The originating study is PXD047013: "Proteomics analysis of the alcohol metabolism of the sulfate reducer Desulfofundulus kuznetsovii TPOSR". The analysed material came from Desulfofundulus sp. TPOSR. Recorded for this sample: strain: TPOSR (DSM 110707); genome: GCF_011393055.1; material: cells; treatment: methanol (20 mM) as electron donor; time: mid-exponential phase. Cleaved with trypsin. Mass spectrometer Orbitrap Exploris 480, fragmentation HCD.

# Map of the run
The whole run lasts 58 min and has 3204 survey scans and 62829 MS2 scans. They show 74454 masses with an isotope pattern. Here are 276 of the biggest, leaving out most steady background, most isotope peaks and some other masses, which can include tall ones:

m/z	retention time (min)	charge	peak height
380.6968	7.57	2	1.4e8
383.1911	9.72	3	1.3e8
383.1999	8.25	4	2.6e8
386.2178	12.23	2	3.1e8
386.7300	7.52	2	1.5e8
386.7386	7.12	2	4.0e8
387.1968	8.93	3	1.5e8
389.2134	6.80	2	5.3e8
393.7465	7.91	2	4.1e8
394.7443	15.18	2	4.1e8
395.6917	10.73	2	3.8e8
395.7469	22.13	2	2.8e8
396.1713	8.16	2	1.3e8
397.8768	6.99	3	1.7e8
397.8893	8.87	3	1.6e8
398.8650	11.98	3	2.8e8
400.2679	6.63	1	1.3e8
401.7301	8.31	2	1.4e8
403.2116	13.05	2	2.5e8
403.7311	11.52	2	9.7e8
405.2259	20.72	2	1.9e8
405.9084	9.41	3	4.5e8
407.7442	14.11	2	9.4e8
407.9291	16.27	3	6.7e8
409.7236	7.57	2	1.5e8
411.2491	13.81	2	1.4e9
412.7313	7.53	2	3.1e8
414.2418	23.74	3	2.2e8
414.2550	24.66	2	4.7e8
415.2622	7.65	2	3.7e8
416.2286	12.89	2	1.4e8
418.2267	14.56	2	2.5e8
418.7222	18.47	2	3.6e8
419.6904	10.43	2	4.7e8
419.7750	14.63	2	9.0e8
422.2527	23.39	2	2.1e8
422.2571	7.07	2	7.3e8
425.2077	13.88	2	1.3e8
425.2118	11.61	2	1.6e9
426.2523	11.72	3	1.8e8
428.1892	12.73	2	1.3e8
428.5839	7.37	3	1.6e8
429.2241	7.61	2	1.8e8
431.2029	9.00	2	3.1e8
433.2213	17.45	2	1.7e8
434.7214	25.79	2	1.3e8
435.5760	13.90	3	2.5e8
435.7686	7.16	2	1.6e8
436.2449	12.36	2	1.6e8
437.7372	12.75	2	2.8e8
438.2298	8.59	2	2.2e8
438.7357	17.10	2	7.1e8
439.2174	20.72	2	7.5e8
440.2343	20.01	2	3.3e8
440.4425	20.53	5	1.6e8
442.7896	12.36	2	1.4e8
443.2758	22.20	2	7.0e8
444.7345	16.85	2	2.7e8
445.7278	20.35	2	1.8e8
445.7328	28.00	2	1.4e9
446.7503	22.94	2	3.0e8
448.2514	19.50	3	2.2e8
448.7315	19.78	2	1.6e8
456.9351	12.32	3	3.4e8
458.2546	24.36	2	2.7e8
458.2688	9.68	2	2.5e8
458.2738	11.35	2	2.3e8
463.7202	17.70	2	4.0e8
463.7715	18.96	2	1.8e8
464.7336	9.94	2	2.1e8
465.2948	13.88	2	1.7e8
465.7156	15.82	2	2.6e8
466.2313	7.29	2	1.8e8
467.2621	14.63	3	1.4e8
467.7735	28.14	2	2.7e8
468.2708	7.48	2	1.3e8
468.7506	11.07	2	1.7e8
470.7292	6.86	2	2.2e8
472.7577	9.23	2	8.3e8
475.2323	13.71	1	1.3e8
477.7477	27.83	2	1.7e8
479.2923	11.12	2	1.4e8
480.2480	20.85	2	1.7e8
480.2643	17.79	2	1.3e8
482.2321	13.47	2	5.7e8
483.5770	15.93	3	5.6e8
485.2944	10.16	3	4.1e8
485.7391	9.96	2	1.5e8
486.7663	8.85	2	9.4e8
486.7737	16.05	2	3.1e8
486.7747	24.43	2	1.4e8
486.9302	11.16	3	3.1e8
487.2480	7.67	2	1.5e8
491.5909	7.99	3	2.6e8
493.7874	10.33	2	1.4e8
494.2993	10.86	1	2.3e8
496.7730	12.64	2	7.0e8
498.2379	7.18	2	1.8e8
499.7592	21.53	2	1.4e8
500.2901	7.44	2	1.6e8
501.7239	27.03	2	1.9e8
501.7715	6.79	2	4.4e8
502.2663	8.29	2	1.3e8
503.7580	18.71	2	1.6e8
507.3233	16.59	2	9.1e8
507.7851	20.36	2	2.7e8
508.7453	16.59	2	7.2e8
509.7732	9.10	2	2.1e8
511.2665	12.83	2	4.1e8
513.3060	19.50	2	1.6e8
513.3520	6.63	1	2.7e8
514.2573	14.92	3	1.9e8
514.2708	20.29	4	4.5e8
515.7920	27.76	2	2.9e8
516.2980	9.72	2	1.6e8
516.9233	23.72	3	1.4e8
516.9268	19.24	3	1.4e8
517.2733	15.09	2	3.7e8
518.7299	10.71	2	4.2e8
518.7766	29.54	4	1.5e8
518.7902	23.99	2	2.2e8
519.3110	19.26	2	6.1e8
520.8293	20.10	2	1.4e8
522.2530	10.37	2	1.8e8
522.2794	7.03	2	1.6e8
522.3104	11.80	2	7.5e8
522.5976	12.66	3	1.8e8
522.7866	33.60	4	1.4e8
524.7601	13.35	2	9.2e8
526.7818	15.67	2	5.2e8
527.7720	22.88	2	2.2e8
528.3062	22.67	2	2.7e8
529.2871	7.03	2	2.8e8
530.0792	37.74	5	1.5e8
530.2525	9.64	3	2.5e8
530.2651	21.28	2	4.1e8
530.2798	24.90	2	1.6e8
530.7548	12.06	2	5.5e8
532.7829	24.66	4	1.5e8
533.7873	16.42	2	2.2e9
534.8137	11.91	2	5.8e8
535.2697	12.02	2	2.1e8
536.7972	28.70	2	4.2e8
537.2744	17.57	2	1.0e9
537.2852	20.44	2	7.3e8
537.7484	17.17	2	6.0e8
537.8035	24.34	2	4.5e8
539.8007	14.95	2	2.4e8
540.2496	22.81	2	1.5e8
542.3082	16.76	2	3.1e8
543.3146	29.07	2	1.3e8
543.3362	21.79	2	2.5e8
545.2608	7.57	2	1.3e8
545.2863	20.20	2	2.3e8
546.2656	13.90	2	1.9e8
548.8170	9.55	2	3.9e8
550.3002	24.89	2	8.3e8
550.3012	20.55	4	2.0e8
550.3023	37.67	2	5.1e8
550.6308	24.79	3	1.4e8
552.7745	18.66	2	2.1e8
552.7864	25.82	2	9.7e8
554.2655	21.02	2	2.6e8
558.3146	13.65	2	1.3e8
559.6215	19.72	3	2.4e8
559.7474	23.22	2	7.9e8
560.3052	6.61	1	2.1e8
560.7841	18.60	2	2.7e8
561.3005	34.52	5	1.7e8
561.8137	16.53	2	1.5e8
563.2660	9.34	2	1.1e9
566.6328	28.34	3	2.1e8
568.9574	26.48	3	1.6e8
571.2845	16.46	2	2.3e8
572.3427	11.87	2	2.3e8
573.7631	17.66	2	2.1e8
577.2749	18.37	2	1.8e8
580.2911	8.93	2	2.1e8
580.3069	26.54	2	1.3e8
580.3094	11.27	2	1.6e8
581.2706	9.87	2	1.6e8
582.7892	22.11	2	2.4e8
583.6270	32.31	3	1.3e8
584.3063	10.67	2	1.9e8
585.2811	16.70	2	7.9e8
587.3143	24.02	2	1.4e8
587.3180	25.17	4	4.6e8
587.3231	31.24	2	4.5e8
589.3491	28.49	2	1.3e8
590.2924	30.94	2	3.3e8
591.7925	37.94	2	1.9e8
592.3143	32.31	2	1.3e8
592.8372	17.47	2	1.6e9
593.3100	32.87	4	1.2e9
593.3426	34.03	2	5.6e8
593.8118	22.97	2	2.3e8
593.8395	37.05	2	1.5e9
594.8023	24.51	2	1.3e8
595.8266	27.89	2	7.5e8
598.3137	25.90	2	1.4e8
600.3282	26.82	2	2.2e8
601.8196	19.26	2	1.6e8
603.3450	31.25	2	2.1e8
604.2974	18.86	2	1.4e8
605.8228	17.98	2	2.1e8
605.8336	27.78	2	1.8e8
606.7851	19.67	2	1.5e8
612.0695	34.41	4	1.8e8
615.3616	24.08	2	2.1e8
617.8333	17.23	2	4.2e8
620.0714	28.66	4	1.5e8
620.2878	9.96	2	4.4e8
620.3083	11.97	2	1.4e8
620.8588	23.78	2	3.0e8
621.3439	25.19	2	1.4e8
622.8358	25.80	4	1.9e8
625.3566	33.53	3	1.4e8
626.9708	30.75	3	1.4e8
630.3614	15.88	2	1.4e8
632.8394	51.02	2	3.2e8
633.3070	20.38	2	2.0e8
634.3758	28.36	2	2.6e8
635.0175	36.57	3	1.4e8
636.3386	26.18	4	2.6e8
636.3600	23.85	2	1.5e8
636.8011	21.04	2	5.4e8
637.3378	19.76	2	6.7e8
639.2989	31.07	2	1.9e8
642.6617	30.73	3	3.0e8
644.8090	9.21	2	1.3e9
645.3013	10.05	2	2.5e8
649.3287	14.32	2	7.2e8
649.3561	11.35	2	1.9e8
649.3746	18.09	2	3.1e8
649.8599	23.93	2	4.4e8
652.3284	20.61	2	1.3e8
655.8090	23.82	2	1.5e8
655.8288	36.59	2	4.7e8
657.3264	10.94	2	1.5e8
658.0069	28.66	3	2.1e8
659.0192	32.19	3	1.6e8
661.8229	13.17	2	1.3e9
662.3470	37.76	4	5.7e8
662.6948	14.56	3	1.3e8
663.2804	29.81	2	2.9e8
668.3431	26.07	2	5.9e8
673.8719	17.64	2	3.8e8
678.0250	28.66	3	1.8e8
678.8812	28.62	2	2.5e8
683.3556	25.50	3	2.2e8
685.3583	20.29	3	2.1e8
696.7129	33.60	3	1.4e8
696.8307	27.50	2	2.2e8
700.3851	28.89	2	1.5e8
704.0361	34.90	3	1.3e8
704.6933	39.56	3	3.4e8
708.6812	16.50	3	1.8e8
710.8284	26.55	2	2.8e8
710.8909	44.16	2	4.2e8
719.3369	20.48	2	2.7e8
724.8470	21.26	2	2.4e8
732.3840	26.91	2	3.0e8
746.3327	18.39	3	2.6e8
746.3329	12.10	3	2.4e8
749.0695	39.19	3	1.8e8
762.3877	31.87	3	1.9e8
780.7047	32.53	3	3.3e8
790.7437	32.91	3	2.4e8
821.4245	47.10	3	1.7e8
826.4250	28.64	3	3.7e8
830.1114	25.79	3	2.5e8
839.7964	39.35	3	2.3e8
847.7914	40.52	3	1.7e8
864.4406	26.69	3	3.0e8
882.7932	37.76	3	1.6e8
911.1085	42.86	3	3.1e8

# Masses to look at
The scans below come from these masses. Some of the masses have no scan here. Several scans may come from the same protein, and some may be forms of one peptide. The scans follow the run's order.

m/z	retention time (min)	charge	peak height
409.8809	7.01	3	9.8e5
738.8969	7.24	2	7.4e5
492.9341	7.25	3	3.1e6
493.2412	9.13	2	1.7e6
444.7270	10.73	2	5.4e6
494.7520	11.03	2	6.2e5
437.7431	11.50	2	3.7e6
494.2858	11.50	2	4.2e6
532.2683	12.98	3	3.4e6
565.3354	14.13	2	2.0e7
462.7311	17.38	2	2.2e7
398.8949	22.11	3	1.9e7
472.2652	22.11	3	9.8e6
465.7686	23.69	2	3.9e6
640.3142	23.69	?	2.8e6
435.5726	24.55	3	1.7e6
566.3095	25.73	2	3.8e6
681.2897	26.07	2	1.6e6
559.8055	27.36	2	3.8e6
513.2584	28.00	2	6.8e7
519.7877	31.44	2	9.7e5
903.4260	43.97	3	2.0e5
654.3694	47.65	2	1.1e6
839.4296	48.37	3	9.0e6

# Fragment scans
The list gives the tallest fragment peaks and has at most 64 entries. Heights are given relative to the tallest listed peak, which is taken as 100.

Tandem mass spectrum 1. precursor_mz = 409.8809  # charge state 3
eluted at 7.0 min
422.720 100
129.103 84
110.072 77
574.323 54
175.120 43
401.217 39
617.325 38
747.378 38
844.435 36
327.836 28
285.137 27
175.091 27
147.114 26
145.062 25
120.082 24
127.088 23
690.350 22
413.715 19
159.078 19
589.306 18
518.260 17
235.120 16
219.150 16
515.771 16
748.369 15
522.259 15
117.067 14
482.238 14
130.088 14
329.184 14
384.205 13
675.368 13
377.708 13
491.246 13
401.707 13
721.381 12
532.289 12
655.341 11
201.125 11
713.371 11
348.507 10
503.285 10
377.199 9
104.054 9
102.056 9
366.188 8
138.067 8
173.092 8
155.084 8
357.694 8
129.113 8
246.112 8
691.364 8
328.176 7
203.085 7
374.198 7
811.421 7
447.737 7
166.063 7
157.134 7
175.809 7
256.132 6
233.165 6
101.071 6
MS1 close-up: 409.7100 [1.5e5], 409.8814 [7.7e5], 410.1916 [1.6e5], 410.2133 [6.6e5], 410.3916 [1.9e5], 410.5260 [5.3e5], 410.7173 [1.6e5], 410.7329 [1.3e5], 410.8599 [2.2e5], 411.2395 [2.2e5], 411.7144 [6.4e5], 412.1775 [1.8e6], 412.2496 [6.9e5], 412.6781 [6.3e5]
Rank 1: VFHPGTGGGKDR (confidence 99%)
Protein: Deoxyribonuclease-4 (SAMN02745219_03045, A0A1M6L4C7, Desulfofundulus thermosubterraneus)
Identified fragments: 110.072 immonium H | 120.082 immonium F | 127.088 internal PG-CO | 129.113 immonium R | 155.084 internal PG | 159.078 internal GT | 175.120 y1+ | 219.150 a2+ | 235.120 internal HP | 256.132 internal PGT | 285.137 internal FH | 327.836 y10+++ | 366.188 b3-H2O+ | 374.198 y8++ | 384.205 b3+ | 401.217 y3-NH3+ | 413.715 y9-H2O++ | 422.720 y9++ | 482.238 y10-H2O++ | 491.246 y10++ | 518.260 b11-H2O++ | 532.289 y5+ | 589.306 y6+ | 690.350 y7+ | 747.378 y8+ | 844.435 y9+

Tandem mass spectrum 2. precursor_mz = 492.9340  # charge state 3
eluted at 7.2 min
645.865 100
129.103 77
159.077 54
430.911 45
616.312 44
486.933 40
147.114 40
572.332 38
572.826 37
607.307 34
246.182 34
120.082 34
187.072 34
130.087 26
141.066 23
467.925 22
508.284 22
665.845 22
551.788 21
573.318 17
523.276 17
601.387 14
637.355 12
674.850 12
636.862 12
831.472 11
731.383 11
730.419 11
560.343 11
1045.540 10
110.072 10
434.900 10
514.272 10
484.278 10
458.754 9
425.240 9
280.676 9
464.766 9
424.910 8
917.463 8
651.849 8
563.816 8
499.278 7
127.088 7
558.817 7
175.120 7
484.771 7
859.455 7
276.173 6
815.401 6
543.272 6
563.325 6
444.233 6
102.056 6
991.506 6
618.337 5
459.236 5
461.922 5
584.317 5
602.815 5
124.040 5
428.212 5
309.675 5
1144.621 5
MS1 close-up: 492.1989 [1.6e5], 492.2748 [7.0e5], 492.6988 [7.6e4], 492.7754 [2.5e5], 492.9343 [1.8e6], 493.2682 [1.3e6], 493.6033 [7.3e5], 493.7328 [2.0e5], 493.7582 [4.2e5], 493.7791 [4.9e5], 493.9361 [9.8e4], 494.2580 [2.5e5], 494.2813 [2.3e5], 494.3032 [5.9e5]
Rank 1: GEFKRPSDGKEVK (confidence 99%)
Protein: Putative adenylylsulfate reductase-associated electron transfer protein QmoB (SAMN02745219_03060, A0A1M6L585, Desulfofundulus thermosubterraneus)
Identified fragments: 102.056 immonium E | 120.082 immonium F | 129.103 y1-H2O+ | 130.087 y1-NH3+ | 147.114 y1+ | 159.077 a2+ | 187.072 b2+ | 246.182 y2+ | 276.173 internal FK | 280.676 y5++ | 309.675 b5++ | 430.911 y11+++ | 459.236 b8++ | 486.933 precursor-H2O+++ | 499.278 y9-H2O++ | 508.284 y9++ | 543.272 b10-NH3++ | 551.788 b10++ | 560.343 y5+ | 563.325 y10-H2O++ | 563.816 y10-NH3++ | 572.332 y10++ | 607.307 b11-H2O++ | 616.312 b11++ | 618.337 b5+ | 636.862 y11-H2O++ | 637.355 y11-NH3++ | 645.865 y11++ | 665.845 b12++ | 859.455 y8+

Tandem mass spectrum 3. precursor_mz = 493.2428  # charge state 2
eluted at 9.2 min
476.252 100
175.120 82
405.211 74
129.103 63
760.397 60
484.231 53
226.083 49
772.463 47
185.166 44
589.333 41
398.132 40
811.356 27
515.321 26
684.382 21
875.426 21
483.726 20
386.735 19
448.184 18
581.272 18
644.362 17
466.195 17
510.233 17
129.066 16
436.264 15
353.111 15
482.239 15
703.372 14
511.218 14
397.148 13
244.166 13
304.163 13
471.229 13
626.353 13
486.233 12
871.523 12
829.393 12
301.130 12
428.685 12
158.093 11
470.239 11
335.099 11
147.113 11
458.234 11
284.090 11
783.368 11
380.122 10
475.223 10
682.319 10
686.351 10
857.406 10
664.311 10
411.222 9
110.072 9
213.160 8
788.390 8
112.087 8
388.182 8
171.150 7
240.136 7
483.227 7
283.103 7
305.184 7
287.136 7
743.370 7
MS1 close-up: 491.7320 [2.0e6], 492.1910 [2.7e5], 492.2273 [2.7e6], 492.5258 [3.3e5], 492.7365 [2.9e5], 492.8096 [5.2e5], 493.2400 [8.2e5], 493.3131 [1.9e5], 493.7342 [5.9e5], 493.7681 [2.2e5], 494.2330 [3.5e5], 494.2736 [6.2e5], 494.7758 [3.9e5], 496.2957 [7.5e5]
Rank 1: [-17.0265]-QNGNLATER (confidence 99%)
Protein: Putative adenylylsulfate reductase-associated electron transfer protein QmoB (SAMN02745219_03060, A0A1M6L585, Desulfofundulus thermosubterraneus)
Identified fragments: 112.087 immonium R-NH3 | 158.093 y1-NH3+ | 175.120 y1+ | 226.083 b2+ | 283.103 b3+ | 287.136 y2-NH3+ | 304.163 y2+ | 380.122 b4-NH3+ | 388.182 y3-NH3+ | 397.148 b4+ | 405.211 y3+ | 458.234 y4-H2O+ | 476.252 y4+ | 482.239 a5+ | 484.231 precursor-H2O++ | 510.233 b5+ | 581.272 b6+ | 589.333 y5+ | 664.311 b7-H2O+ | 682.319 b7+ | 686.351 y6-NH3+ | 703.372 y6+ | 743.370 y7-NH3+ | 760.397 y7+ | 783.368 a8+ | 811.356 b8+ | 857.406 y8-NH3+

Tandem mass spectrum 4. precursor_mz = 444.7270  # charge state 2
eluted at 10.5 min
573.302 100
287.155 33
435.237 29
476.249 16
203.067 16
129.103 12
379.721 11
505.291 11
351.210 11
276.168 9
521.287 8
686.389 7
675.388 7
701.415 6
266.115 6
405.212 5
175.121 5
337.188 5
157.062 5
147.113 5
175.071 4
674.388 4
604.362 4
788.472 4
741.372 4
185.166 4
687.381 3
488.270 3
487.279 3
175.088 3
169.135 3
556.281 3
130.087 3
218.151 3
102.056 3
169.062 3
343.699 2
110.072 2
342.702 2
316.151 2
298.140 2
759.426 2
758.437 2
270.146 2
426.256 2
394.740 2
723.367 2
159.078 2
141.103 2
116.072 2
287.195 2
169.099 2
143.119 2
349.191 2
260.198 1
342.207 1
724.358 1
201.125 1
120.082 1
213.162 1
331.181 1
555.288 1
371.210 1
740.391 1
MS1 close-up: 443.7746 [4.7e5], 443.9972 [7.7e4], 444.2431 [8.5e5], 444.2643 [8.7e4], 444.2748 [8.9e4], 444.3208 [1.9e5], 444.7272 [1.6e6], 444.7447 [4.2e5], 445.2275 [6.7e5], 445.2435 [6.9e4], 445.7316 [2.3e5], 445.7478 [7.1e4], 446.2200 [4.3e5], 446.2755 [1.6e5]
Rank 1: SDLPAETR (confidence 99%)
Protein: Phosphoenolpyruvate-protein phosphotransferase (SAMN02745219_02478, A0A1M6J0X3, Desulfofundulus thermosubterraneus)
Identified fragments: 102.056 immonium E | 141.103 internal PA-CO | 169.099 internal PA | 175.071 a2+ | 175.121 y1+ | 203.067 b2+ | 276.168 y2+ | 287.155 y5++ | 298.140 b3-H2O+ | 316.151 b3+ | 343.699 y6++ | 405.212 y3+ | 476.249 y4+ | 555.288 y5-H2O+ | 556.281 y5-NH3+ | 573.302 y5+ | 686.389 y6+

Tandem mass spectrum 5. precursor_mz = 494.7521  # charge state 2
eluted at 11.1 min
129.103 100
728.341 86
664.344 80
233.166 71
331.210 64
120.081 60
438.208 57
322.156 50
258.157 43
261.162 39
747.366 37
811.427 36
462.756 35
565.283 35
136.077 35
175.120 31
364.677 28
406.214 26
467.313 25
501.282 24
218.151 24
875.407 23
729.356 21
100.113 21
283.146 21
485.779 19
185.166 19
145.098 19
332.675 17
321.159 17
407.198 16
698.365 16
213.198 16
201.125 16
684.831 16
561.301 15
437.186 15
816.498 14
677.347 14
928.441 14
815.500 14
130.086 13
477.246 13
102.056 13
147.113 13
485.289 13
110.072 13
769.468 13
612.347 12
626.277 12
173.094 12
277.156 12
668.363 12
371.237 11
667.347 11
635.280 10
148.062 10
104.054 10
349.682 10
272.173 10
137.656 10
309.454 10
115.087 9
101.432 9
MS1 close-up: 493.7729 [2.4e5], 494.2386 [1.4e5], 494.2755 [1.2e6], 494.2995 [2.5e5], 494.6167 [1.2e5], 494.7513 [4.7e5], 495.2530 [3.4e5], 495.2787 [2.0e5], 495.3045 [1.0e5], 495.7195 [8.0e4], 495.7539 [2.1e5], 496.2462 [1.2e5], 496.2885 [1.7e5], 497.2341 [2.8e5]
Rank 1: IFYKDM[+15.9949]R (confidence 99%)
Protein: Putative adenylylsulfate reductase-associated electron transfer protein QmoB (SAMN02745219_03060, A0A1M6L585, Desulfofundulus thermosubterraneus)
Identified fragments: 104.054 immonium M | 120.081 immonium F | 136.077 immonium Y | 175.120 y1+ | 233.166 a2+ | 258.157 y2-CH4SO+ | 261.162 b2+ | 283.146 y4++ | 322.156 y2+ | 332.675 y5-CH4SO++ | 364.677 y5++ | 406.214 b3-H2O+ | 407.198 internal YKD | 437.186 y3+ | 438.208 y6++ | 462.756 precursor-CH4SO++ | 501.282 y4-CH4SO+ | 565.283 y4+ | 664.344 y5-CH4SO+ | 667.347 b5+ | 728.341 y5+ | 875.407 y6+

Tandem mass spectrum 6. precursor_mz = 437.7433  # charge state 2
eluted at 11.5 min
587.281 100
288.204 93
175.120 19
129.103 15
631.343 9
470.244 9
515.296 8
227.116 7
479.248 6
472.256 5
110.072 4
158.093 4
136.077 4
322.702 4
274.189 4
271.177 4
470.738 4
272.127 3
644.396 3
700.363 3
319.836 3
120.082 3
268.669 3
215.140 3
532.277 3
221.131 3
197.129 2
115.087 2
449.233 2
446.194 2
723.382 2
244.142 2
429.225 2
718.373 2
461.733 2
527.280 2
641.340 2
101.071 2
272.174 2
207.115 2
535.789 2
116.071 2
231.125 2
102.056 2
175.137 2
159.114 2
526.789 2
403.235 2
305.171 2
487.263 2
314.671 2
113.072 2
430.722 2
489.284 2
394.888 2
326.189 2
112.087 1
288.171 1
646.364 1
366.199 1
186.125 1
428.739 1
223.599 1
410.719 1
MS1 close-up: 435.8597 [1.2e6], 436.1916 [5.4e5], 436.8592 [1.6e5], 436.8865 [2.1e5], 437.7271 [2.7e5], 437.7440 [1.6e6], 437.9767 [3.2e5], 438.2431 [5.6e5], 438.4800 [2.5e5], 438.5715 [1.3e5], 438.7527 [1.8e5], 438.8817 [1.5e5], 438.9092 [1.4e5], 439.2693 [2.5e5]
Rank 1: SRVEDLR (confidence 98%)
Protein: Phosphoenolpyruvate-protein phosphotransferase (SAMN02745219_02478, A0A1M6J0X3, Desulfofundulus thermosubterraneus)
Identified fragments: 102.056 immonium E | 112.087 immonium R-NH3 | 158.093 y1-NH3+ | 175.120 y1+ | 227.116 b2-NH3+ | 244.142 b2+ | 271.177 y2-NH3+ | 288.204 y2+ | 326.189 b3-NH3+ | 403.235 y3+ | 428.739 precursor-H2O++ | 429.225 precursor-NH3++ | 472.256 b4+ | 532.277 y4+ | 587.281 b5+ | 631.343 y5+ | 700.363 b6+

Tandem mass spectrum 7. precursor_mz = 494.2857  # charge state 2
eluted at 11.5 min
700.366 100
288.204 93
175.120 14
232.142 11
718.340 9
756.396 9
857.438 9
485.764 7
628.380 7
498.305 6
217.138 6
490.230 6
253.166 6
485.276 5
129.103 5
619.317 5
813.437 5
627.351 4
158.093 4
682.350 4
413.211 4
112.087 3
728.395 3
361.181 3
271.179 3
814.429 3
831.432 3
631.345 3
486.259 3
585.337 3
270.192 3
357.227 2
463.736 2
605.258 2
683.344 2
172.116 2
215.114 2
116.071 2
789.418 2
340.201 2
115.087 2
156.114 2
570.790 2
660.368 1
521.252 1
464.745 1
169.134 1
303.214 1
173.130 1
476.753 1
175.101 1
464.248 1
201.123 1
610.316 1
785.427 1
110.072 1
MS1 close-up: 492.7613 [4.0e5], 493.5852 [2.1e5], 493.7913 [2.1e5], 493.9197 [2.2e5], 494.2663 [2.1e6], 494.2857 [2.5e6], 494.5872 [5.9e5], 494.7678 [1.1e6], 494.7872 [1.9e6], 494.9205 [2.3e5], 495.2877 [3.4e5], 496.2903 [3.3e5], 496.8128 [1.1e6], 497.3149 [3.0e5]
Compared with scan 6, this peptide measures about 113.08 Da heavier. The two peak together, so the shorter may have broken off the longer in the ion source. The peaks in common include that scan's y1+, y2+ and y5+. Moved by the same mass: that scan's b2+ to 357.227 (b3+ here), b4+ to 585.337 (b5+ here), b5+ to 700.366 (b6+ here).
Rank 1: ISRVEDLR (confidence 98%)
Protein: Phosphoenolpyruvate-protein phosphotransferase (SAMN02745219_02478, A0A1M6J0X3, Desulfofundulus thermosubterraneus)
Identified fragments: 112.087 immonium R-NH3 | 158.093 y1-NH3+ | 173.130 a2+ | 175.120 y1+ | 201.123 b2+ | 270.192 y2-H2O+ | 271.179 y2-NH3+ | 288.204 y2+ | 340.201 b3-NH3+ | 357.227 b3+ | 485.276 precursor-H2O++ | 585.337 b5+ | 631.345 y5+ | 682.350 b6-H2O+ | 683.344 b6-NH3+ | 700.366 b6+

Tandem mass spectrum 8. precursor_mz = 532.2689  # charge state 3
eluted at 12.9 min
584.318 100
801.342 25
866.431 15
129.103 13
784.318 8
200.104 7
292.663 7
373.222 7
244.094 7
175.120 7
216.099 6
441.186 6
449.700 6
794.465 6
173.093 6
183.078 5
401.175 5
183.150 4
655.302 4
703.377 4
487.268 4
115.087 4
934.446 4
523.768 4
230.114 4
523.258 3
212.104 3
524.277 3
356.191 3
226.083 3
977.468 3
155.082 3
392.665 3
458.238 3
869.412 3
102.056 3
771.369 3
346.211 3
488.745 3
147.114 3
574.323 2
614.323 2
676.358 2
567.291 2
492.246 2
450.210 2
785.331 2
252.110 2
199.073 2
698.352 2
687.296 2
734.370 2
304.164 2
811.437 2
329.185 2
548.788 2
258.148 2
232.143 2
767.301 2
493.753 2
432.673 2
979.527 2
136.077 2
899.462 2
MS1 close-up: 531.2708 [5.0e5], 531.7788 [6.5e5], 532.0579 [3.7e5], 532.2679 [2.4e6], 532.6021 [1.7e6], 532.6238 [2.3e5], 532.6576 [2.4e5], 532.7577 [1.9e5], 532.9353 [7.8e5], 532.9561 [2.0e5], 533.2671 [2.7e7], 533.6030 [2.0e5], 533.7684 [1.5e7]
Rank 1: NEDEKANPLPNPTR (confidence 99%)
Protein: Putative adenylylsulfate reductase-associated electron transfer protein QmoB (SAMN02745219_03060, A0A1M6L585, Desulfofundulus thermosubterraneus)
Identified fragments: 102.056 immonium E | 175.120 y1+ | 212.104 internal NP | 216.099 a2+ | 226.083 b2-H2O+ | 244.094 b2+ | 258.148 internal EK | 292.663 y5++ | 329.185 internal EKA | 356.191 y3-NH3+ | 373.222 y3+ | 392.665 b7-NH3++ | 401.175 b7++ | 441.186 b8-NH3++ | 449.700 b8++ | 487.268 y4+ | 567.291 y5-NH3+ | 584.318 y5+ | 676.358 y12++ | 687.296 b6+ | 784.318 b7-NH3+ | 794.465 y7+ | 801.342 b7+ | 979.527 y9+

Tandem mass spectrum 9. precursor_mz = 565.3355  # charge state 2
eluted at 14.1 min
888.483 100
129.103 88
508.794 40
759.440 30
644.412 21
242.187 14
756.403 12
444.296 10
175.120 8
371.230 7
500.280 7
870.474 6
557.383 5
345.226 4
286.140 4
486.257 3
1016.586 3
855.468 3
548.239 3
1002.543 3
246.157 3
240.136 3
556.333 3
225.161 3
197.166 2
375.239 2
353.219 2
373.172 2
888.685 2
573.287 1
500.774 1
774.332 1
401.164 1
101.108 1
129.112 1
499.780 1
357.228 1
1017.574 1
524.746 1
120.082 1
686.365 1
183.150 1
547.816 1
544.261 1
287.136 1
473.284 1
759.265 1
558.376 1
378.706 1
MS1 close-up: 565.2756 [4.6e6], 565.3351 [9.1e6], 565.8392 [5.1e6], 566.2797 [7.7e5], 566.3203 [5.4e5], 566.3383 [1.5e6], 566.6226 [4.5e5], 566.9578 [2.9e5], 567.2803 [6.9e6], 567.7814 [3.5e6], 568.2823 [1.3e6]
Rank 1: LKEDSIVVAR (confidence 99%)
Protein: Phosphoenolpyruvate-protein phosphotransferase (SAMN02745219_02478, A0A1M6J0X3, Desulfofundulus thermosubterraneus)
Identified fragments: 101.108 immonium K | 129.112 immonium R | 175.120 y1+ | 225.161 b2-NH3+ | 242.187 b2+ | 246.157 y2+ | 345.226 y3+ | 353.219 b3-H2O+ | 371.230 b3+ | 373.172 internal KED | 444.296 y4+ | 486.257 b4+ | 500.280 y9-NH3++ | 508.794 y9++ | 556.333 precursor-H2O++ | 557.383 y5+ | 573.287 b5+ | 644.412 y6+ | 759.440 y7+ | 870.474 y8-H2O+ | 888.483 y8+ | 1016.586 y9+
Another precursor seems to contribute: KFVPADGGLAR/2 at m/z 565.82, with 375.239 b3+ | 473.284 y5+ | 756.403 y8+ | 855.468 y9+ | 1002.543 y10+

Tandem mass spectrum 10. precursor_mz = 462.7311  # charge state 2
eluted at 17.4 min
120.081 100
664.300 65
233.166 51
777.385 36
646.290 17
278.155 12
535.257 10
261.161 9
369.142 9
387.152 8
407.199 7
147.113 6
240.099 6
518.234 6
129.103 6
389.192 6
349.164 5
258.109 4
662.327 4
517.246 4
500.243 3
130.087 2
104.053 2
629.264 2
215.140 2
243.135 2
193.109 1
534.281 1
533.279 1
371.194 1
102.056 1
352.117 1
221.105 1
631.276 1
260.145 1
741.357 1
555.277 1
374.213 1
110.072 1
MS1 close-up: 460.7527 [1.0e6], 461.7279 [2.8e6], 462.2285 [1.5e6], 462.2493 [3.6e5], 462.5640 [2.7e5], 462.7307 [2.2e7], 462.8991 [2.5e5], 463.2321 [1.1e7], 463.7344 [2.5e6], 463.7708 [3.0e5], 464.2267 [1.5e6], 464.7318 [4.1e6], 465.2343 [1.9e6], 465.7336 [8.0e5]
Rank 1: FLEQEMK (confidence 99%)
Protein: Phosphoenolpyruvate-protein phosphotransferase (SAMN02745219_02478, A0A1M6J0X3, Desulfofundulus thermosubterraneus)
Identified fragments: 102.056 immonium E | 104.053 immonium M | 120.081 immonium F | 129.103 y1-H2O+ | 130.087 y1-NH3+ | 147.113 y1+ | 215.140 internal LE-CO | 233.166 a2+ | 240.099 internal EQ-H2O | 243.135 internal LE | 258.109 internal EQ | 260.145 y2-H2O+ | 261.161 b2+ | 278.155 y2+ | 369.142 internal EQE-H2O | 371.194 internal LEQ | 387.152 internal EQE | 389.192 y6++ | 407.199 y3+ | 517.246 y4-H2O+ | 518.234 y4-NH3+ | 535.257 y4+ | 646.290 y5-H2O+ | 664.300 y5+ | 777.385 y6+

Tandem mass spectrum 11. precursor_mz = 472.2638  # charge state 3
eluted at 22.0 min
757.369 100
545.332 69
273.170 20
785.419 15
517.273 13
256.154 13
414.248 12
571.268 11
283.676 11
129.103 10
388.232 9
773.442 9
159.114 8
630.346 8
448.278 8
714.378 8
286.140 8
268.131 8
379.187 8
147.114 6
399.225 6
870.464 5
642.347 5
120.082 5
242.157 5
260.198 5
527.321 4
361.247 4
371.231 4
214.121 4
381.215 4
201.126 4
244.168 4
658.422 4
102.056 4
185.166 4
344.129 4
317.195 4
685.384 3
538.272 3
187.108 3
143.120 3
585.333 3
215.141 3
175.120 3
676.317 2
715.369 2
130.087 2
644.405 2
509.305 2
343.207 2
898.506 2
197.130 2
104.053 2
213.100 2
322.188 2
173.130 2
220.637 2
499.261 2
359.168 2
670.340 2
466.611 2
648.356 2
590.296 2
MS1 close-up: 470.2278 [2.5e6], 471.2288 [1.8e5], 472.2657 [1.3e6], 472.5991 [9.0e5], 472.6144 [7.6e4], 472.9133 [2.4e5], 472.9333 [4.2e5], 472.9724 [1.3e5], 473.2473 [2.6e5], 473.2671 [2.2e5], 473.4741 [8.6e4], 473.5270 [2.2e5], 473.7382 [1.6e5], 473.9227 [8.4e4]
Rank 1: SVRAPMDIPSTIK (confidence 99%)
Protein: Putative adenylylsulfate reductase-associated electron transfer protein QmoB (SAMN02745219_03060, A0A1M6L585, Desulfofundulus thermosubterraneus)
Identified fragments: 104.053 immonium M | 129.103 y1-H2O+ | 130.087 y1-NH3+ | 147.114 y1+ | 159.114 a2+ | 187.108 b2+ | 197.130 internal TI-H2O | 215.141 internal TI | 256.154 b5++ | 260.198 y2+ | 268.131 internal PST-H2O | 273.170 y5++ | 286.140 internal PST | 343.207 b3+ | 344.129 internal PMD | 361.247 y3+ | 379.187 b7++ | 399.225 internal IPST | 414.248 b4+ | 448.278 y4+ | 527.321 y5-H2O+ | 545.332 y5+ | 642.347 b6+ | 658.422 y6+ | 757.369 b7+ | 773.442 y7+ | 870.464 b8+

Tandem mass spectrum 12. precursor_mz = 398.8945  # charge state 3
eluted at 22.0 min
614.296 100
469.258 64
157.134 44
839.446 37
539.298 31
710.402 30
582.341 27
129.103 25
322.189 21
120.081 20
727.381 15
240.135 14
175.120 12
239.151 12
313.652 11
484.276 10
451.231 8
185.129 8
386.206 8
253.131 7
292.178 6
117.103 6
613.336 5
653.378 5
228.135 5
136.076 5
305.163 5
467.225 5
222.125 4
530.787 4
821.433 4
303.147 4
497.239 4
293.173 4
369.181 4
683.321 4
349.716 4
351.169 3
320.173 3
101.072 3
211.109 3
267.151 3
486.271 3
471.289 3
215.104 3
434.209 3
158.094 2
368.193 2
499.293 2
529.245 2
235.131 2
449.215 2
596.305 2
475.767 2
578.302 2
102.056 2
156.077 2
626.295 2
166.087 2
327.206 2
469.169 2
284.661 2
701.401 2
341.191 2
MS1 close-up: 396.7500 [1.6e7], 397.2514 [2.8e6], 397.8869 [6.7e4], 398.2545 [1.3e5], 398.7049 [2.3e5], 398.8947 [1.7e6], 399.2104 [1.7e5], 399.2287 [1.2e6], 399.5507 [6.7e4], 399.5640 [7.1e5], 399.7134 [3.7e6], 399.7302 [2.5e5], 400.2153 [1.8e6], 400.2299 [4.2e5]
Rank 1: VQKEGALFFR (confidence 99%)
Protein: Putative adenylylsulfate reductase-associated electron transfer protein QmoB (SAMN02745219_03060, A0A1M6L585, Desulfofundulus thermosubterraneus)
Identified fragments: 101.072 immonium Q | 102.056 immonium E | 120.081 immonium F | 157.134 internal AL-CO | 158.094 y1-NH3+ | 175.120 y1+ | 185.129 internal AL | 211.109 b2-NH3+ | 228.135 b2+ | 235.131 y3++ | 305.163 y2-NH3+ | 322.189 y2+ | 368.193 internal QKE-H2O | 386.206 internal QKE | 469.258 y3+ | 475.767 y8-NH3++ | 484.276 y8++ | 539.298 y9-H2O++ | 582.341 y4+ | 596.305 b6-NH3+ | 613.336 b6+ | 653.378 y5+ | 710.402 y6+ | 821.433 y7-H2O+ | 839.446 y7+

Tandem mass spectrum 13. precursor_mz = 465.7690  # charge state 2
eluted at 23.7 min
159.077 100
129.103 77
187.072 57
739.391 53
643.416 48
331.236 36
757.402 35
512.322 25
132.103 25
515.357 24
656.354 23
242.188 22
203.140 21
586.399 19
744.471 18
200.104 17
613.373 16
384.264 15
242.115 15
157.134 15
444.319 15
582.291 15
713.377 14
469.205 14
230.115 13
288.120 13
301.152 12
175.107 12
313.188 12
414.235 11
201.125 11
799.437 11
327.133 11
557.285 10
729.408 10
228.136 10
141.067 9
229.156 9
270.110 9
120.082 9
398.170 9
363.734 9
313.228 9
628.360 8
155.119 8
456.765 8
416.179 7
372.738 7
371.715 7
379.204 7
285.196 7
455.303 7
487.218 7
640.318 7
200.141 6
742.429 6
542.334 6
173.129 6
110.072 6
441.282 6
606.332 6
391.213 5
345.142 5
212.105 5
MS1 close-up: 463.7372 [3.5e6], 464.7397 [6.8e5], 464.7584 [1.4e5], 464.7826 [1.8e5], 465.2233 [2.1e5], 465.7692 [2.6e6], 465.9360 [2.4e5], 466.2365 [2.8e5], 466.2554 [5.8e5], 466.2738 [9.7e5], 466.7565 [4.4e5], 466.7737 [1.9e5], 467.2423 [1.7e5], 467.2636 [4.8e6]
Rank 1: DATGAALKAI (confidence 99%)
Protein: Putative adenylylsulfate reductase-associated electron transfer protein QmoB (SAMN02745219_03060, A0A1M6L585, Desulfofundulus thermosubterraneus)
Identified fragments: 132.103 y1+ | 159.077 a2+ | 187.072 b2+ | 200.104 internal GAA | 200.141 internal KA | 203.140 y2+ | 212.105 internal ATG-H2O | 230.115 internal ATG | 242.188 internal LK | 270.110 b3-H2O+ | 288.120 b3+ | 301.152 internal ATGA | 313.188 internal GAAL | 313.228 y3-H2O+ | 327.133 b4-H2O+ | 331.236 y3+ | 345.142 b4+ | 363.734 y8-H2O++ | 372.738 y8++ | 384.264 internal AALK | 391.213 b9-H2O++ | 398.170 b5-H2O+ | 416.179 b5+ | 444.319 y4+ | 456.765 precursor-H2O++ | 469.205 b6-H2O+ | 487.218 b6+ | 515.357 y5+ | 582.291 b7-H2O+ | 586.399 y6+ | 643.416 y7+ | 744.471 y8+ | 799.437 b9+

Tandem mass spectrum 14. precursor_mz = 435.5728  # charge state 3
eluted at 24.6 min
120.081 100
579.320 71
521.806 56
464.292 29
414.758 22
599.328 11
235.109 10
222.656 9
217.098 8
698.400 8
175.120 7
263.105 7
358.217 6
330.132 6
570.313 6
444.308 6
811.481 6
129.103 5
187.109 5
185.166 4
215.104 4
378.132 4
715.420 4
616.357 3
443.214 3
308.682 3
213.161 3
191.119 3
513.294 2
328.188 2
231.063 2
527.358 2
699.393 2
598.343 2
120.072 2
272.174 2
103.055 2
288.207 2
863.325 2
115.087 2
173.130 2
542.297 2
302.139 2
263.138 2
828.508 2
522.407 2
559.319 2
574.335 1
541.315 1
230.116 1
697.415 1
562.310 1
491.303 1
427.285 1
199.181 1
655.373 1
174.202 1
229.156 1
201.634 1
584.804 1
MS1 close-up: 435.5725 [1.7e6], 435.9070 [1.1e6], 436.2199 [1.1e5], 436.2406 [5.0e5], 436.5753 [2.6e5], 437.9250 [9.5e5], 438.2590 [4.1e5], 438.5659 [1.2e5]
Rank 1: FDDVLVGDRIR (confidence 99%)
Protein: Putative adenylylsulfate reductase-associated electron transfer protein QmoB (SAMN02745219_03060, A0A1M6L585, Desulfofundulus thermosubterraneus)
Identified fragments: 120.081 immonium F | 175.120 y1+ | 185.166 internal VL-CO | 187.109 internal DV-CO | 213.161 internal VL | 215.104 internal DV | 222.656 y3++ | 231.063 internal DD | 235.109 a2+ | 263.105 b2+ | 288.207 y2+ | 308.682 y5++ | 328.188 internal DVL | 330.132 internal DDV | 358.217 y6++ | 378.132 b3+ | 414.758 y7++ | 427.285 y3-NH3+ | 443.214 internal DDVL | 444.308 y3+ | 464.292 y8++ | 513.294 y9-NH3++ | 521.806 y9++ | 541.315 y4-H2O+ | 570.313 y10-H2O++ | 579.320 y10++ | 598.343 y5-H2O+ | 599.328 y5-NH3+ | 616.357 y5+ | 697.415 y6-H2O+ | 698.400 y6-NH3+ | 715.420 y6+ | 811.481 y7-NH3+ | 828.508 y7+

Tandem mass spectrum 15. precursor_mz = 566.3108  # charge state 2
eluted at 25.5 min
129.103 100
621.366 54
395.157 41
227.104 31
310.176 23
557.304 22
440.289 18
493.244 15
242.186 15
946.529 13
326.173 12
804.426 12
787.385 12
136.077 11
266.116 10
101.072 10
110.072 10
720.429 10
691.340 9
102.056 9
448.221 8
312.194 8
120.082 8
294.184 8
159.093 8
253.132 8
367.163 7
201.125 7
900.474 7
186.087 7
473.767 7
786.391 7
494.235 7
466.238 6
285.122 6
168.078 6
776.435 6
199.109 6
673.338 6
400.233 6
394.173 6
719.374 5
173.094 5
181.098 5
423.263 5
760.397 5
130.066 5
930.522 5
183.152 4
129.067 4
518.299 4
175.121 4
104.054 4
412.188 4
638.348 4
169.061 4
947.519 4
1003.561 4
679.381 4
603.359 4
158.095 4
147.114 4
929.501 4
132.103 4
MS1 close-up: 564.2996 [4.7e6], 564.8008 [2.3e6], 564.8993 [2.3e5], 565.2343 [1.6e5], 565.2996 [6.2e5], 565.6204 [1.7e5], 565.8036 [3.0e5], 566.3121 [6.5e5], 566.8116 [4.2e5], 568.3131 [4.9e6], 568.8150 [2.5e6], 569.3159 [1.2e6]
Rank 1: QGPEVPTLKY (confidence 99%)
Protein: Putative adenylylsulfate reductase-associated electron transfer protein QmoB (SAMN02745219_03060, A0A1M6L585, Desulfofundulus thermosubterraneus)
Identified fragments: 101.072 a1+ | 102.056 immonium E | 136.077 immonium Y | 158.095 a2+ | 168.078 b2-H2O+ | 169.061 b2-NH3+ | 181.098 internal PT-H2O | 186.087 b2+ | 199.109 internal PT | 227.104 internal PE | 242.186 internal LK | 266.116 b3-NH3+ | 294.184 internal PTL-H2O | 310.176 y2+ | 312.194 internal PTL | 326.173 internal PEV | 394.173 b4-H2O+ | 395.157 b4-NH3+ | 412.188 b4+ | 423.263 y3+ | 440.289 internal PTLK | 473.767 y8++ | 493.244 b5-H2O+ | 494.235 b5-NH3+ | 557.304 precursor-H2O++ | 603.359 y5-H2O+ | 621.366 y5+ | 691.340 b7-H2O+ | 720.429 y6+ | 804.426 b8-H2O+ | 929.501 y8-NH3+ | 946.529 y8+ | 1003.561 y9+

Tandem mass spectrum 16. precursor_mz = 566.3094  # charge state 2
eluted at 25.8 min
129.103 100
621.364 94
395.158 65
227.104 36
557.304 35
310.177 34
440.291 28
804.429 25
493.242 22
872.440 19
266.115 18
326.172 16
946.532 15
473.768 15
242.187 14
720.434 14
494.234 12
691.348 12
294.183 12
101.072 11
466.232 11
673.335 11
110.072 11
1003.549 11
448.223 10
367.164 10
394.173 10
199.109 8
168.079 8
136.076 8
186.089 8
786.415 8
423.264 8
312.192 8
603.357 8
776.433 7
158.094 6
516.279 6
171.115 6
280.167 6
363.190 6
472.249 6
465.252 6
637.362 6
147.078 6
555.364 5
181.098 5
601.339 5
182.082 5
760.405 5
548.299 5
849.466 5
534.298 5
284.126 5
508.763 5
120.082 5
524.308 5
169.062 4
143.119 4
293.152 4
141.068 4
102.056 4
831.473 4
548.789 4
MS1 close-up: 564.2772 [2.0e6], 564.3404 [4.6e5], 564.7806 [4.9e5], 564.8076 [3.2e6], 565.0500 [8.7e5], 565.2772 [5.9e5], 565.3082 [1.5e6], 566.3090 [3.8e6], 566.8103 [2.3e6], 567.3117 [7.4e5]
The same precursor as scan 15 and at about the same time. Recurring here: that scan's b2+, y2+, y3+, y5+, y6+, y8+, y8++ and y9+.
Rank 1: QGPEVPTLKY (confidence 99%)
Protein: Putative adenylylsulfate reductase-associated electron transfer protein QmoB (SAMN02745219_03060, A0A1M6L585, Desulfofundulus thermosubterraneus)
Identified fragments: 101.072 a1+ | 102.056 immonium E | 136.076 immonium Y | 158.094 a2+ | 168.079 b2-H2O+ | 169.062 b2-NH3+ | 171.115 internal PT-CO | 181.098 internal PT-H2O | 182.082 y1+ | 186.089 b2+ | 199.109 internal PT | 227.104 internal PE | 242.187 internal LK | 266.115 b3-NH3+ | 284.126 internal GPE | 293.152 y2-NH3+ | 294.183 internal PTL-H2O | 310.177 y2+ | 312.192 internal PTL | 326.172 internal PEV | 394.173 b4-H2O+ | 395.158 b4-NH3+ | 423.264 y3+ | 440.291 internal PTLK | 465.252 y8-NH3++ | 473.768 y8++ | 493.242 b5-H2O+ | 494.234 b5-NH3+ | 524.308 y4+ | 557.304 precursor-H2O++ | 603.357 y5-H2O+ | 621.364 y5+ | 637.362 internal PEVPTL | 691.348 b7-H2O+ | 720.434 y6+ | 804.429 b8-H2O+ | 831.473 y7-H2O+ | 849.466 y7+ | 946.532 y8+ | 1003.549 y9+

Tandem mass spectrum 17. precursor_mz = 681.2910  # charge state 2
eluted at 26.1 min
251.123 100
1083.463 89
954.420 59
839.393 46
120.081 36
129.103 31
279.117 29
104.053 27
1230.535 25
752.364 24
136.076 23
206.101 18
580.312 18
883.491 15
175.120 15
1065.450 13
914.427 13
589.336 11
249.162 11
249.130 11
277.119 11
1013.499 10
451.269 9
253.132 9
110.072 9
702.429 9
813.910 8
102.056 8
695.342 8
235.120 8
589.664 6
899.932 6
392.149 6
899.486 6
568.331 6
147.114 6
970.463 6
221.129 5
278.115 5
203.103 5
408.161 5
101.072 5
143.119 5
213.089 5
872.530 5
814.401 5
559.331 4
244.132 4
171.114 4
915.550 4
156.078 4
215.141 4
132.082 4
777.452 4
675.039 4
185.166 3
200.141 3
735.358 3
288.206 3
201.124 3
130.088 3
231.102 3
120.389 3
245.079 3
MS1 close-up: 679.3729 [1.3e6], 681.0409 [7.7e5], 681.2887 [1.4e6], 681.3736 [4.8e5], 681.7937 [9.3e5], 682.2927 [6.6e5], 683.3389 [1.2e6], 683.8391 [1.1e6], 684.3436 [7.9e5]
Rank 1: MFEDSGDEYLR (confidence 99%)
Protein: Phosphoenolpyruvate-protein phosphotransferase (SAMN02745219_02478, A0A1M6J0X3, Desulfofundulus thermosubterraneus)
Identified fragments: 102.056 immonium E | 104.053 immonium M | 120.081 immonium F | 136.076 immonium Y | 175.120 y1+ | 245.079 internal ED | 251.123 a2+ | 277.119 internal FE | 279.117 b2+ | 288.206 y2+ | 392.149 internal FED | 408.161 b3+ | 451.269 y3+ | 580.312 y4+ | 695.342 y5+ | 752.364 y6+ | 839.393 y7+ | 954.420 y8+ | 1065.450 y9-H2O+ | 1083.463 y9+ | 1230.535 y10+

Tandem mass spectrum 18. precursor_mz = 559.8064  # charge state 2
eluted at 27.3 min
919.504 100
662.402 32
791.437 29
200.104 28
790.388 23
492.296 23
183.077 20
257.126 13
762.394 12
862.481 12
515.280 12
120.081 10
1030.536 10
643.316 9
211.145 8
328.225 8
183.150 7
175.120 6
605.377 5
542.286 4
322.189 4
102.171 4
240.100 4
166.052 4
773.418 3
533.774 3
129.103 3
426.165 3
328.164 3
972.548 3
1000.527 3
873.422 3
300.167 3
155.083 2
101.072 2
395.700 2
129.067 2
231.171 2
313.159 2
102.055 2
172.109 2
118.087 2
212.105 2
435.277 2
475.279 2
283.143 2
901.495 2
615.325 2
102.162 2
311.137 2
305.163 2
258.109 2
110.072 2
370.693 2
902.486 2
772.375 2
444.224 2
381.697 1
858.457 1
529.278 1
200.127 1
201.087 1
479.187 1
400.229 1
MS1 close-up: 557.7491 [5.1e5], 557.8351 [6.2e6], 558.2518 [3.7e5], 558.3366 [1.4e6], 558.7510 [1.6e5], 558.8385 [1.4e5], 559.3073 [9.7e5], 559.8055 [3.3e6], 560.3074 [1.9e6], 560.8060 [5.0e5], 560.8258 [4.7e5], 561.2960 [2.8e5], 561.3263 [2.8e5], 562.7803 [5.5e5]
Rank 1: AQGAEGIGLFR (confidence 99%)
Protein: Phosphoenolpyruvate-protein phosphotransferase (SAMN02745219_02478, A0A1M6J0X3, Desulfofundulus thermosubterraneus)
Identified fragments: 101.072 immonium Q | 102.055 immonium E | 120.081 immonium F | 129.067 internal GA | 172.109 a2+ | 175.120 y1+ | 183.077 b2-NH3+ | 200.104 b2+ | 201.087 internal AE | 240.100 b3-NH3+ | 257.126 b3+ | 258.109 internal GAE | 300.167 a4+ | 305.163 y2-NH3+ | 311.137 b4-NH3+ | 322.189 y2+ | 328.164 b4+ | 435.277 y3+ | 492.296 y4+ | 515.280 y10-H2O++ | 605.377 y5+ | 662.402 y6+ | 862.481 y8+ | 901.495 y9-H2O+ | 902.486 y9-NH3+ | 919.504 y9+ | 1030.536 y10-NH3+

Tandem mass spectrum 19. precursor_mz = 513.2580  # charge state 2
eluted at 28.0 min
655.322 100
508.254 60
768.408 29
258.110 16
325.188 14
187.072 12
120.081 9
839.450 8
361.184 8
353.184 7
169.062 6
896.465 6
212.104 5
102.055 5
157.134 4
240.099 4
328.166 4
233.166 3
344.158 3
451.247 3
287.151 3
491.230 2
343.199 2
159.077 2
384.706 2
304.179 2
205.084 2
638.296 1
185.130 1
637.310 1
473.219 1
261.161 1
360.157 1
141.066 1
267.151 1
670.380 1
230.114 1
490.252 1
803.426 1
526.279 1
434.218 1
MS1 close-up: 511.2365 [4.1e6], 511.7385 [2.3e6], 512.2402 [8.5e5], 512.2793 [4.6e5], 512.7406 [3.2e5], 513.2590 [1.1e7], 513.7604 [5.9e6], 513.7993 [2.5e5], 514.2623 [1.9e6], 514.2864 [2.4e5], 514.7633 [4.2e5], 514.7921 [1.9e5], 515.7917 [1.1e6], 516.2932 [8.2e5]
Rank 1: EGALFFRGE (confidence 99%)
Protein: Putative adenylylsulfate reductase-associated electron transfer protein QmoB (SAMN02745219_03060, A0A1M6L585, Desulfofundulus thermosubterraneus)
Identified fragments: 102.055 a1+ | 120.081 immonium F | 157.134 internal AL-CO | 159.077 a2+ | 169.062 b2-H2O+ | 185.130 internal AL | 187.072 b2+ | 205.084 y2+ | 230.114 a3+ | 233.166 internal LF-CO | 240.099 b3-H2O+ | 258.110 b3+ | 261.161 internal LF | 304.179 internal FR | 328.166 y5++ | 344.158 y3-NH3+ | 353.184 b4-H2O+ | 361.184 y3+ | 384.706 y6++ | 451.247 internal FFR | 491.230 y4-NH3+ | 508.254 y4+ | 637.310 y5-H2O+ | 638.296 y5-NH3+ | 655.322 y5+ | 768.408 y6+ | 803.426 b7-H2O+ | 839.450 y7+ | 896.465 y8+

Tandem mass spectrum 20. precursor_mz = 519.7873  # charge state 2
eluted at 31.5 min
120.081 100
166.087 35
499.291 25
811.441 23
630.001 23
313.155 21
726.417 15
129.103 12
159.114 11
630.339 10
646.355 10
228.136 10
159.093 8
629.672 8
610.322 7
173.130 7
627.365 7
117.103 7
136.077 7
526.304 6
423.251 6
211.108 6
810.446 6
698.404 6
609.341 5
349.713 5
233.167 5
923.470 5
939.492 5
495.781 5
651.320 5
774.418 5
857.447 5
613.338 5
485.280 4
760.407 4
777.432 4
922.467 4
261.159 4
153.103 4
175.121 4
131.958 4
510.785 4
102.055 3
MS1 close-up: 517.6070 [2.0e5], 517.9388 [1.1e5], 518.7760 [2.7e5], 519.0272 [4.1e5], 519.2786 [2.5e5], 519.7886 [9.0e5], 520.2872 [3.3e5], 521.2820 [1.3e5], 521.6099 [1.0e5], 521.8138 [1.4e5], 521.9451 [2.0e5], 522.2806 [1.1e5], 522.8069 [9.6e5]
Relative to scan 12, the neutral mass is about 156.10 Da lighter. Shared peaks include scan 12's b2+ and b6+. Shifted by that mass: that scan's y2+ to 166.087 (y1+ here), y3+ to 313.155 (y2+ here).
Rank 1: VQKEGALFF (confidence 99%)
Protein: Putative adenylylsulfate reductase-associated electron transfer protein QmoB (SAMN02745219_03060, A0A1M6L585, Desulfofundulus thermosubterraneus)
Identified fragments: 102.055 immonium E | 120.081 immonium F | 166.087 y1+ | 211.108 b2-NH3+ | 228.136 b2+ | 313.155 y2+ | 485.280 b4+ | 510.785 precursor-H2O++ | 613.338 b6+ | 726.417 b7+ | 811.441 y7+ | 922.467 y8-NH3+ | 923.470 y8-NH3+ isotope | 939.492 y8+

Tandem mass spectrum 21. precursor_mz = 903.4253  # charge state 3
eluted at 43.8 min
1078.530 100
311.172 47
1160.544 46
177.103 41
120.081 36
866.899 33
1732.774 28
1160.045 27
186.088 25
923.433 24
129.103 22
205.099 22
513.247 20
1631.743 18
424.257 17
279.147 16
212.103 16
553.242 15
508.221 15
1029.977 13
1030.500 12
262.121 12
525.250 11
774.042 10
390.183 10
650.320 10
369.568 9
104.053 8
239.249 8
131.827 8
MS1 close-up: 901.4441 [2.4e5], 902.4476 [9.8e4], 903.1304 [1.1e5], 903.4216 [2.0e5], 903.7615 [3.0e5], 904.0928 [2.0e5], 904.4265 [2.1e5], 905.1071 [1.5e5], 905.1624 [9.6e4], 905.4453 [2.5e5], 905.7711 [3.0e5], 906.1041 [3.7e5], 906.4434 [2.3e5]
Rank 1: GFGQYPNVITGEMFEEMAARGEFK (confidence 90%)
Protein: Putative adenylylsulfate reductase-associated electron transfer protein QmoB (SAMN02745219_03060, A0A1M6L585, Desulfofundulus thermosubterraneus)
Identified fragments: 104.053 immonium M | 120.081 immonium F | 129.103 y1-H2O+ | 177.103 a2+ | 186.088 internal GQ | 205.099 b2+ | 212.103 internal PN | 262.121 b3+ | 311.172 internal PNV | 390.183 b4+ | 424.257 internal PNVI | 525.250 a5+ | 553.242 b5+ | 866.899 y15++ | 923.433 y16++ | 1029.977 y18++ | 1078.530 y19++ | 1160.045 y20++ | 1160.544 y20++ isotope | 1631.743 y14+ | 1732.774 y15+

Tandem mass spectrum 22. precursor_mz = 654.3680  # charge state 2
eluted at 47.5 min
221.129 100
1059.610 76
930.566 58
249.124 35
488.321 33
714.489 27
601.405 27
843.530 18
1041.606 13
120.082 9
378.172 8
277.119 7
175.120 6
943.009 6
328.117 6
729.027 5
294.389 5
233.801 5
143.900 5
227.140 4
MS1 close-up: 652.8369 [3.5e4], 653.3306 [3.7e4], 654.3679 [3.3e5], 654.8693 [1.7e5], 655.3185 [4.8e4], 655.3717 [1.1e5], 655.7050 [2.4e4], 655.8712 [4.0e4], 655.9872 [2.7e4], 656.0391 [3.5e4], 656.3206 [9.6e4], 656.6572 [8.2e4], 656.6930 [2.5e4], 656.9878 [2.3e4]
Rank 1: TFESELISIIR (confidence 99%)
Protein: Phosphoenolpyruvate-protein phosphotransferase (SAMN02745219_02478, A0A1M6J0X3, Desulfofundulus thermosubterraneus)
Identified fragments: 120.082 immonium F | 175.120 y1+ | 221.129 a2+ | 249.124 b2+ | 277.119 internal FE | 378.172 b3+ | 488.321 y4+ | 601.405 y5+ | 714.489 y6+ | 843.530 y7+ | 930.566 y8+ | 1041.606 y9-H2O+ | 1059.610 y9+

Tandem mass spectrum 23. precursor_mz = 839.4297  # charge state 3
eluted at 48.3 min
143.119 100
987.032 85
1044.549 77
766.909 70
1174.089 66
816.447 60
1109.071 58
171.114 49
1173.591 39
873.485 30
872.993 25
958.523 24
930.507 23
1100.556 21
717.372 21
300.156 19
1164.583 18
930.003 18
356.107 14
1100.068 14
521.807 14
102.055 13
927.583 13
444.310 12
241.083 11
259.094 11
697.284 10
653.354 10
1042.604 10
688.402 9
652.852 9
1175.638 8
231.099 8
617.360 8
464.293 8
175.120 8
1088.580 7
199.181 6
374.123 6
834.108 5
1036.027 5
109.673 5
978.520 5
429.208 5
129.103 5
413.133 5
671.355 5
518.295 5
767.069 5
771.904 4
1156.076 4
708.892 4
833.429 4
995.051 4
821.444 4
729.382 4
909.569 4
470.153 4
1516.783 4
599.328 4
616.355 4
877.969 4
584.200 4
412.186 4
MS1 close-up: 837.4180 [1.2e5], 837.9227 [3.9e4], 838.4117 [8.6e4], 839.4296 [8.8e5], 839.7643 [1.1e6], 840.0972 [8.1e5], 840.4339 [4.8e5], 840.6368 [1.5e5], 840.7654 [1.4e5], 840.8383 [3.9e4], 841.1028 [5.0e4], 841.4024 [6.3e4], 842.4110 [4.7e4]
Compared with scan 14, the neutral mass is about 1211.57 Da heavier. Recurring here: that scan's y1+, y3+, y5+, y8++ and y9++.
Rank 1: GIEEDGGNLVVEFDDVLVGDRIR (confidence 99%)
Protein: Putative adenylylsulfate reductase-associated electron transfer protein QmoB (SAMN02745219_03060, A0A1M6L585, Desulfofundulus thermosubterraneus)
Identified fragments: 102.055 immonium E | 143.119 a2+ | 171.114 b2+ | 175.120 y1+ | 231.099 internal EE-CO | 241.083 internal EE-H2O | 259.094 internal EE | 300.156 b3+ | 374.123 internal EED | 429.208 b4+ | 444.310 y3+ | 464.293 y8++ | 521.807 y9++ | 599.328 y5-NH3+ | 616.355 y5+ | 652.852 y11++ | 653.354 y11++ isotope | 717.372 y12++ | 766.909 y13++ | 816.447 y14++ | 833.429 precursor-H2O+++ | 872.993 y15++ | 909.569 y8-H2O+ | 927.583 y8+ | 930.003 y16++ | 930.507 y16++ isotope | 958.523 y17++ | 978.520 y18-NH3++ | 987.032 y18++ | 1036.027 y19-NH3++ | 1042.604 y9+ | 1044.549 y19++ | 1100.068 y20-H2O++ | 1100.556 y20-NH3++ | 1109.071 y20++ | 1164.583 y21-H2O++ | 1173.591 y21++ | 1174.089 y21++ isotope

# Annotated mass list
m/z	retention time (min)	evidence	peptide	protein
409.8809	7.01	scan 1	VFHPGTGGGKDR	Deoxyribonuclease-4 (A0A1M6L4C7)
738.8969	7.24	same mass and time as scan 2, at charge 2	GEFKRPSDGKEVK	Putative adenylylsulfate reductase-associated electron transfer protein QmoB (A0A1M6L585)
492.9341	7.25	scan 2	GEFKRPSDGKEVK	Putative adenylylsulfate reductase-associated electron transfer protein QmoB (A0A1M6L585)
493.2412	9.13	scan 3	[-17.0265]-QNGNLATER	Putative adenylylsulfate reductase-associated electron transfer protein QmoB (A0A1M6L585)
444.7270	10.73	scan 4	SDLPAETR	Phosphoenolpyruvate-protein phosphotransferase (A0A1M6J0X3)
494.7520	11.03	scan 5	IFYKDM[+15.9949]R	Putative adenylylsulfate reductase-associated electron transfer protein QmoB (A0A1M6L585)
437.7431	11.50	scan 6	SRVEDLR	Phosphoenolpyruvate-protein phosphotransferase (A0A1M6J0X3)
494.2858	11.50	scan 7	ISRVEDLR	Phosphoenolpyruvate-protein phosphotransferase (A0A1M6J0X3)
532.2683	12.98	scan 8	NEDEKANPLPNPTR	Putative adenylylsulfate reductase-associated electron transfer protein QmoB (A0A1M6L585)
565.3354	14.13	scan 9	LKEDSIVVAR	Phosphoenolpyruvate-protein phosphotransferase (A0A1M6J0X3)
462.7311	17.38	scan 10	FLEQEMK	Phosphoenolpyruvate-protein phosphotransferase (A0A1M6J0X3)
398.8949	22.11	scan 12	VQKEGALFFR	Putative adenylylsulfate reductase-associated electron transfer protein QmoB (A0A1M6L585)
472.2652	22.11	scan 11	SVRAPMDIPSTIK	Putative adenylylsulfate reductase-associated electron transfer protein QmoB (A0A1M6L585)
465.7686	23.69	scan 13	DATGAALKAI	Putative adenylylsulfate reductase-associated electron transfer protein QmoB (A0A1M6L585)
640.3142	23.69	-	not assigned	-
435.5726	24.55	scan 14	FDDVLVGDRIR	Putative adenylylsulfate reductase-associated electron transfer protein QmoB (A0A1M6L585)
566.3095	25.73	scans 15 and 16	QGPEVPTLKY	Putative adenylylsulfate reductase-associated electron transfer protein QmoB (A0A1M6L585)
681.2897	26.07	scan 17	MFEDSGDEYLR	Phosphoenolpyruvate-protein phosphotransferase (A0A1M6J0X3)
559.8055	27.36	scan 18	AQGAEGIGLFR	Phosphoenolpyruvate-protein phosphotransferase (A0A1M6J0X3)
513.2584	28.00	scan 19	EGALFFRGE	Putative adenylylsulfate reductase-associated electron transfer protein QmoB (A0A1M6L585)
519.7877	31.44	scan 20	VQKEGALFF	Putative adenylylsulfate reductase-associated electron transfer protein QmoB (A0A1M6L585)
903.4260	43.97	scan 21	GFGQYPNVITGEMFEEMAARGEFK	Putative adenylylsulfate reductase-associated electron transfer protein QmoB (A0A1M6L585)
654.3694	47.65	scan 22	TFESELISIIR	Phosphoenolpyruvate-protein phosphotransferase (A0A1M6J0X3)
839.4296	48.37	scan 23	GIEEDGGNLVVEFDDVLVGDRIR	Putative adenylylsulfate reductase-associated electron transfer protein QmoB (A0A1M6L585)

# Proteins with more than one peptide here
- Scans 2, 3, 5, 8, 11, 12, 13, 14, 15, 16, 19, 20, 21 and 23: 13 peptides of Putative adenylylsulfate reductase-associated electron transfer protein QmoB (SAMN02745219_03060, A0A1M6L585, Desulfofundulus thermosubterraneus). These scans cover residues 232-240, 262-294, 339-345, 357-368, 371-393, 446-455, 479-501 and 546-559 of its 736 residues.
- Scans 4, 6, 7, 9, 10, 17, 18 and 22: 8 peptides of Phosphoenolpyruvate-protein phosphotransferase (SAMN02745219_02478, A0A1M6J0X3, Desulfofundulus thermosubterraneus). These scans cover residues 84-94, 113-123, 151-160, 256-263, 285-295, 392-399 and 563-569 of its 575 residues.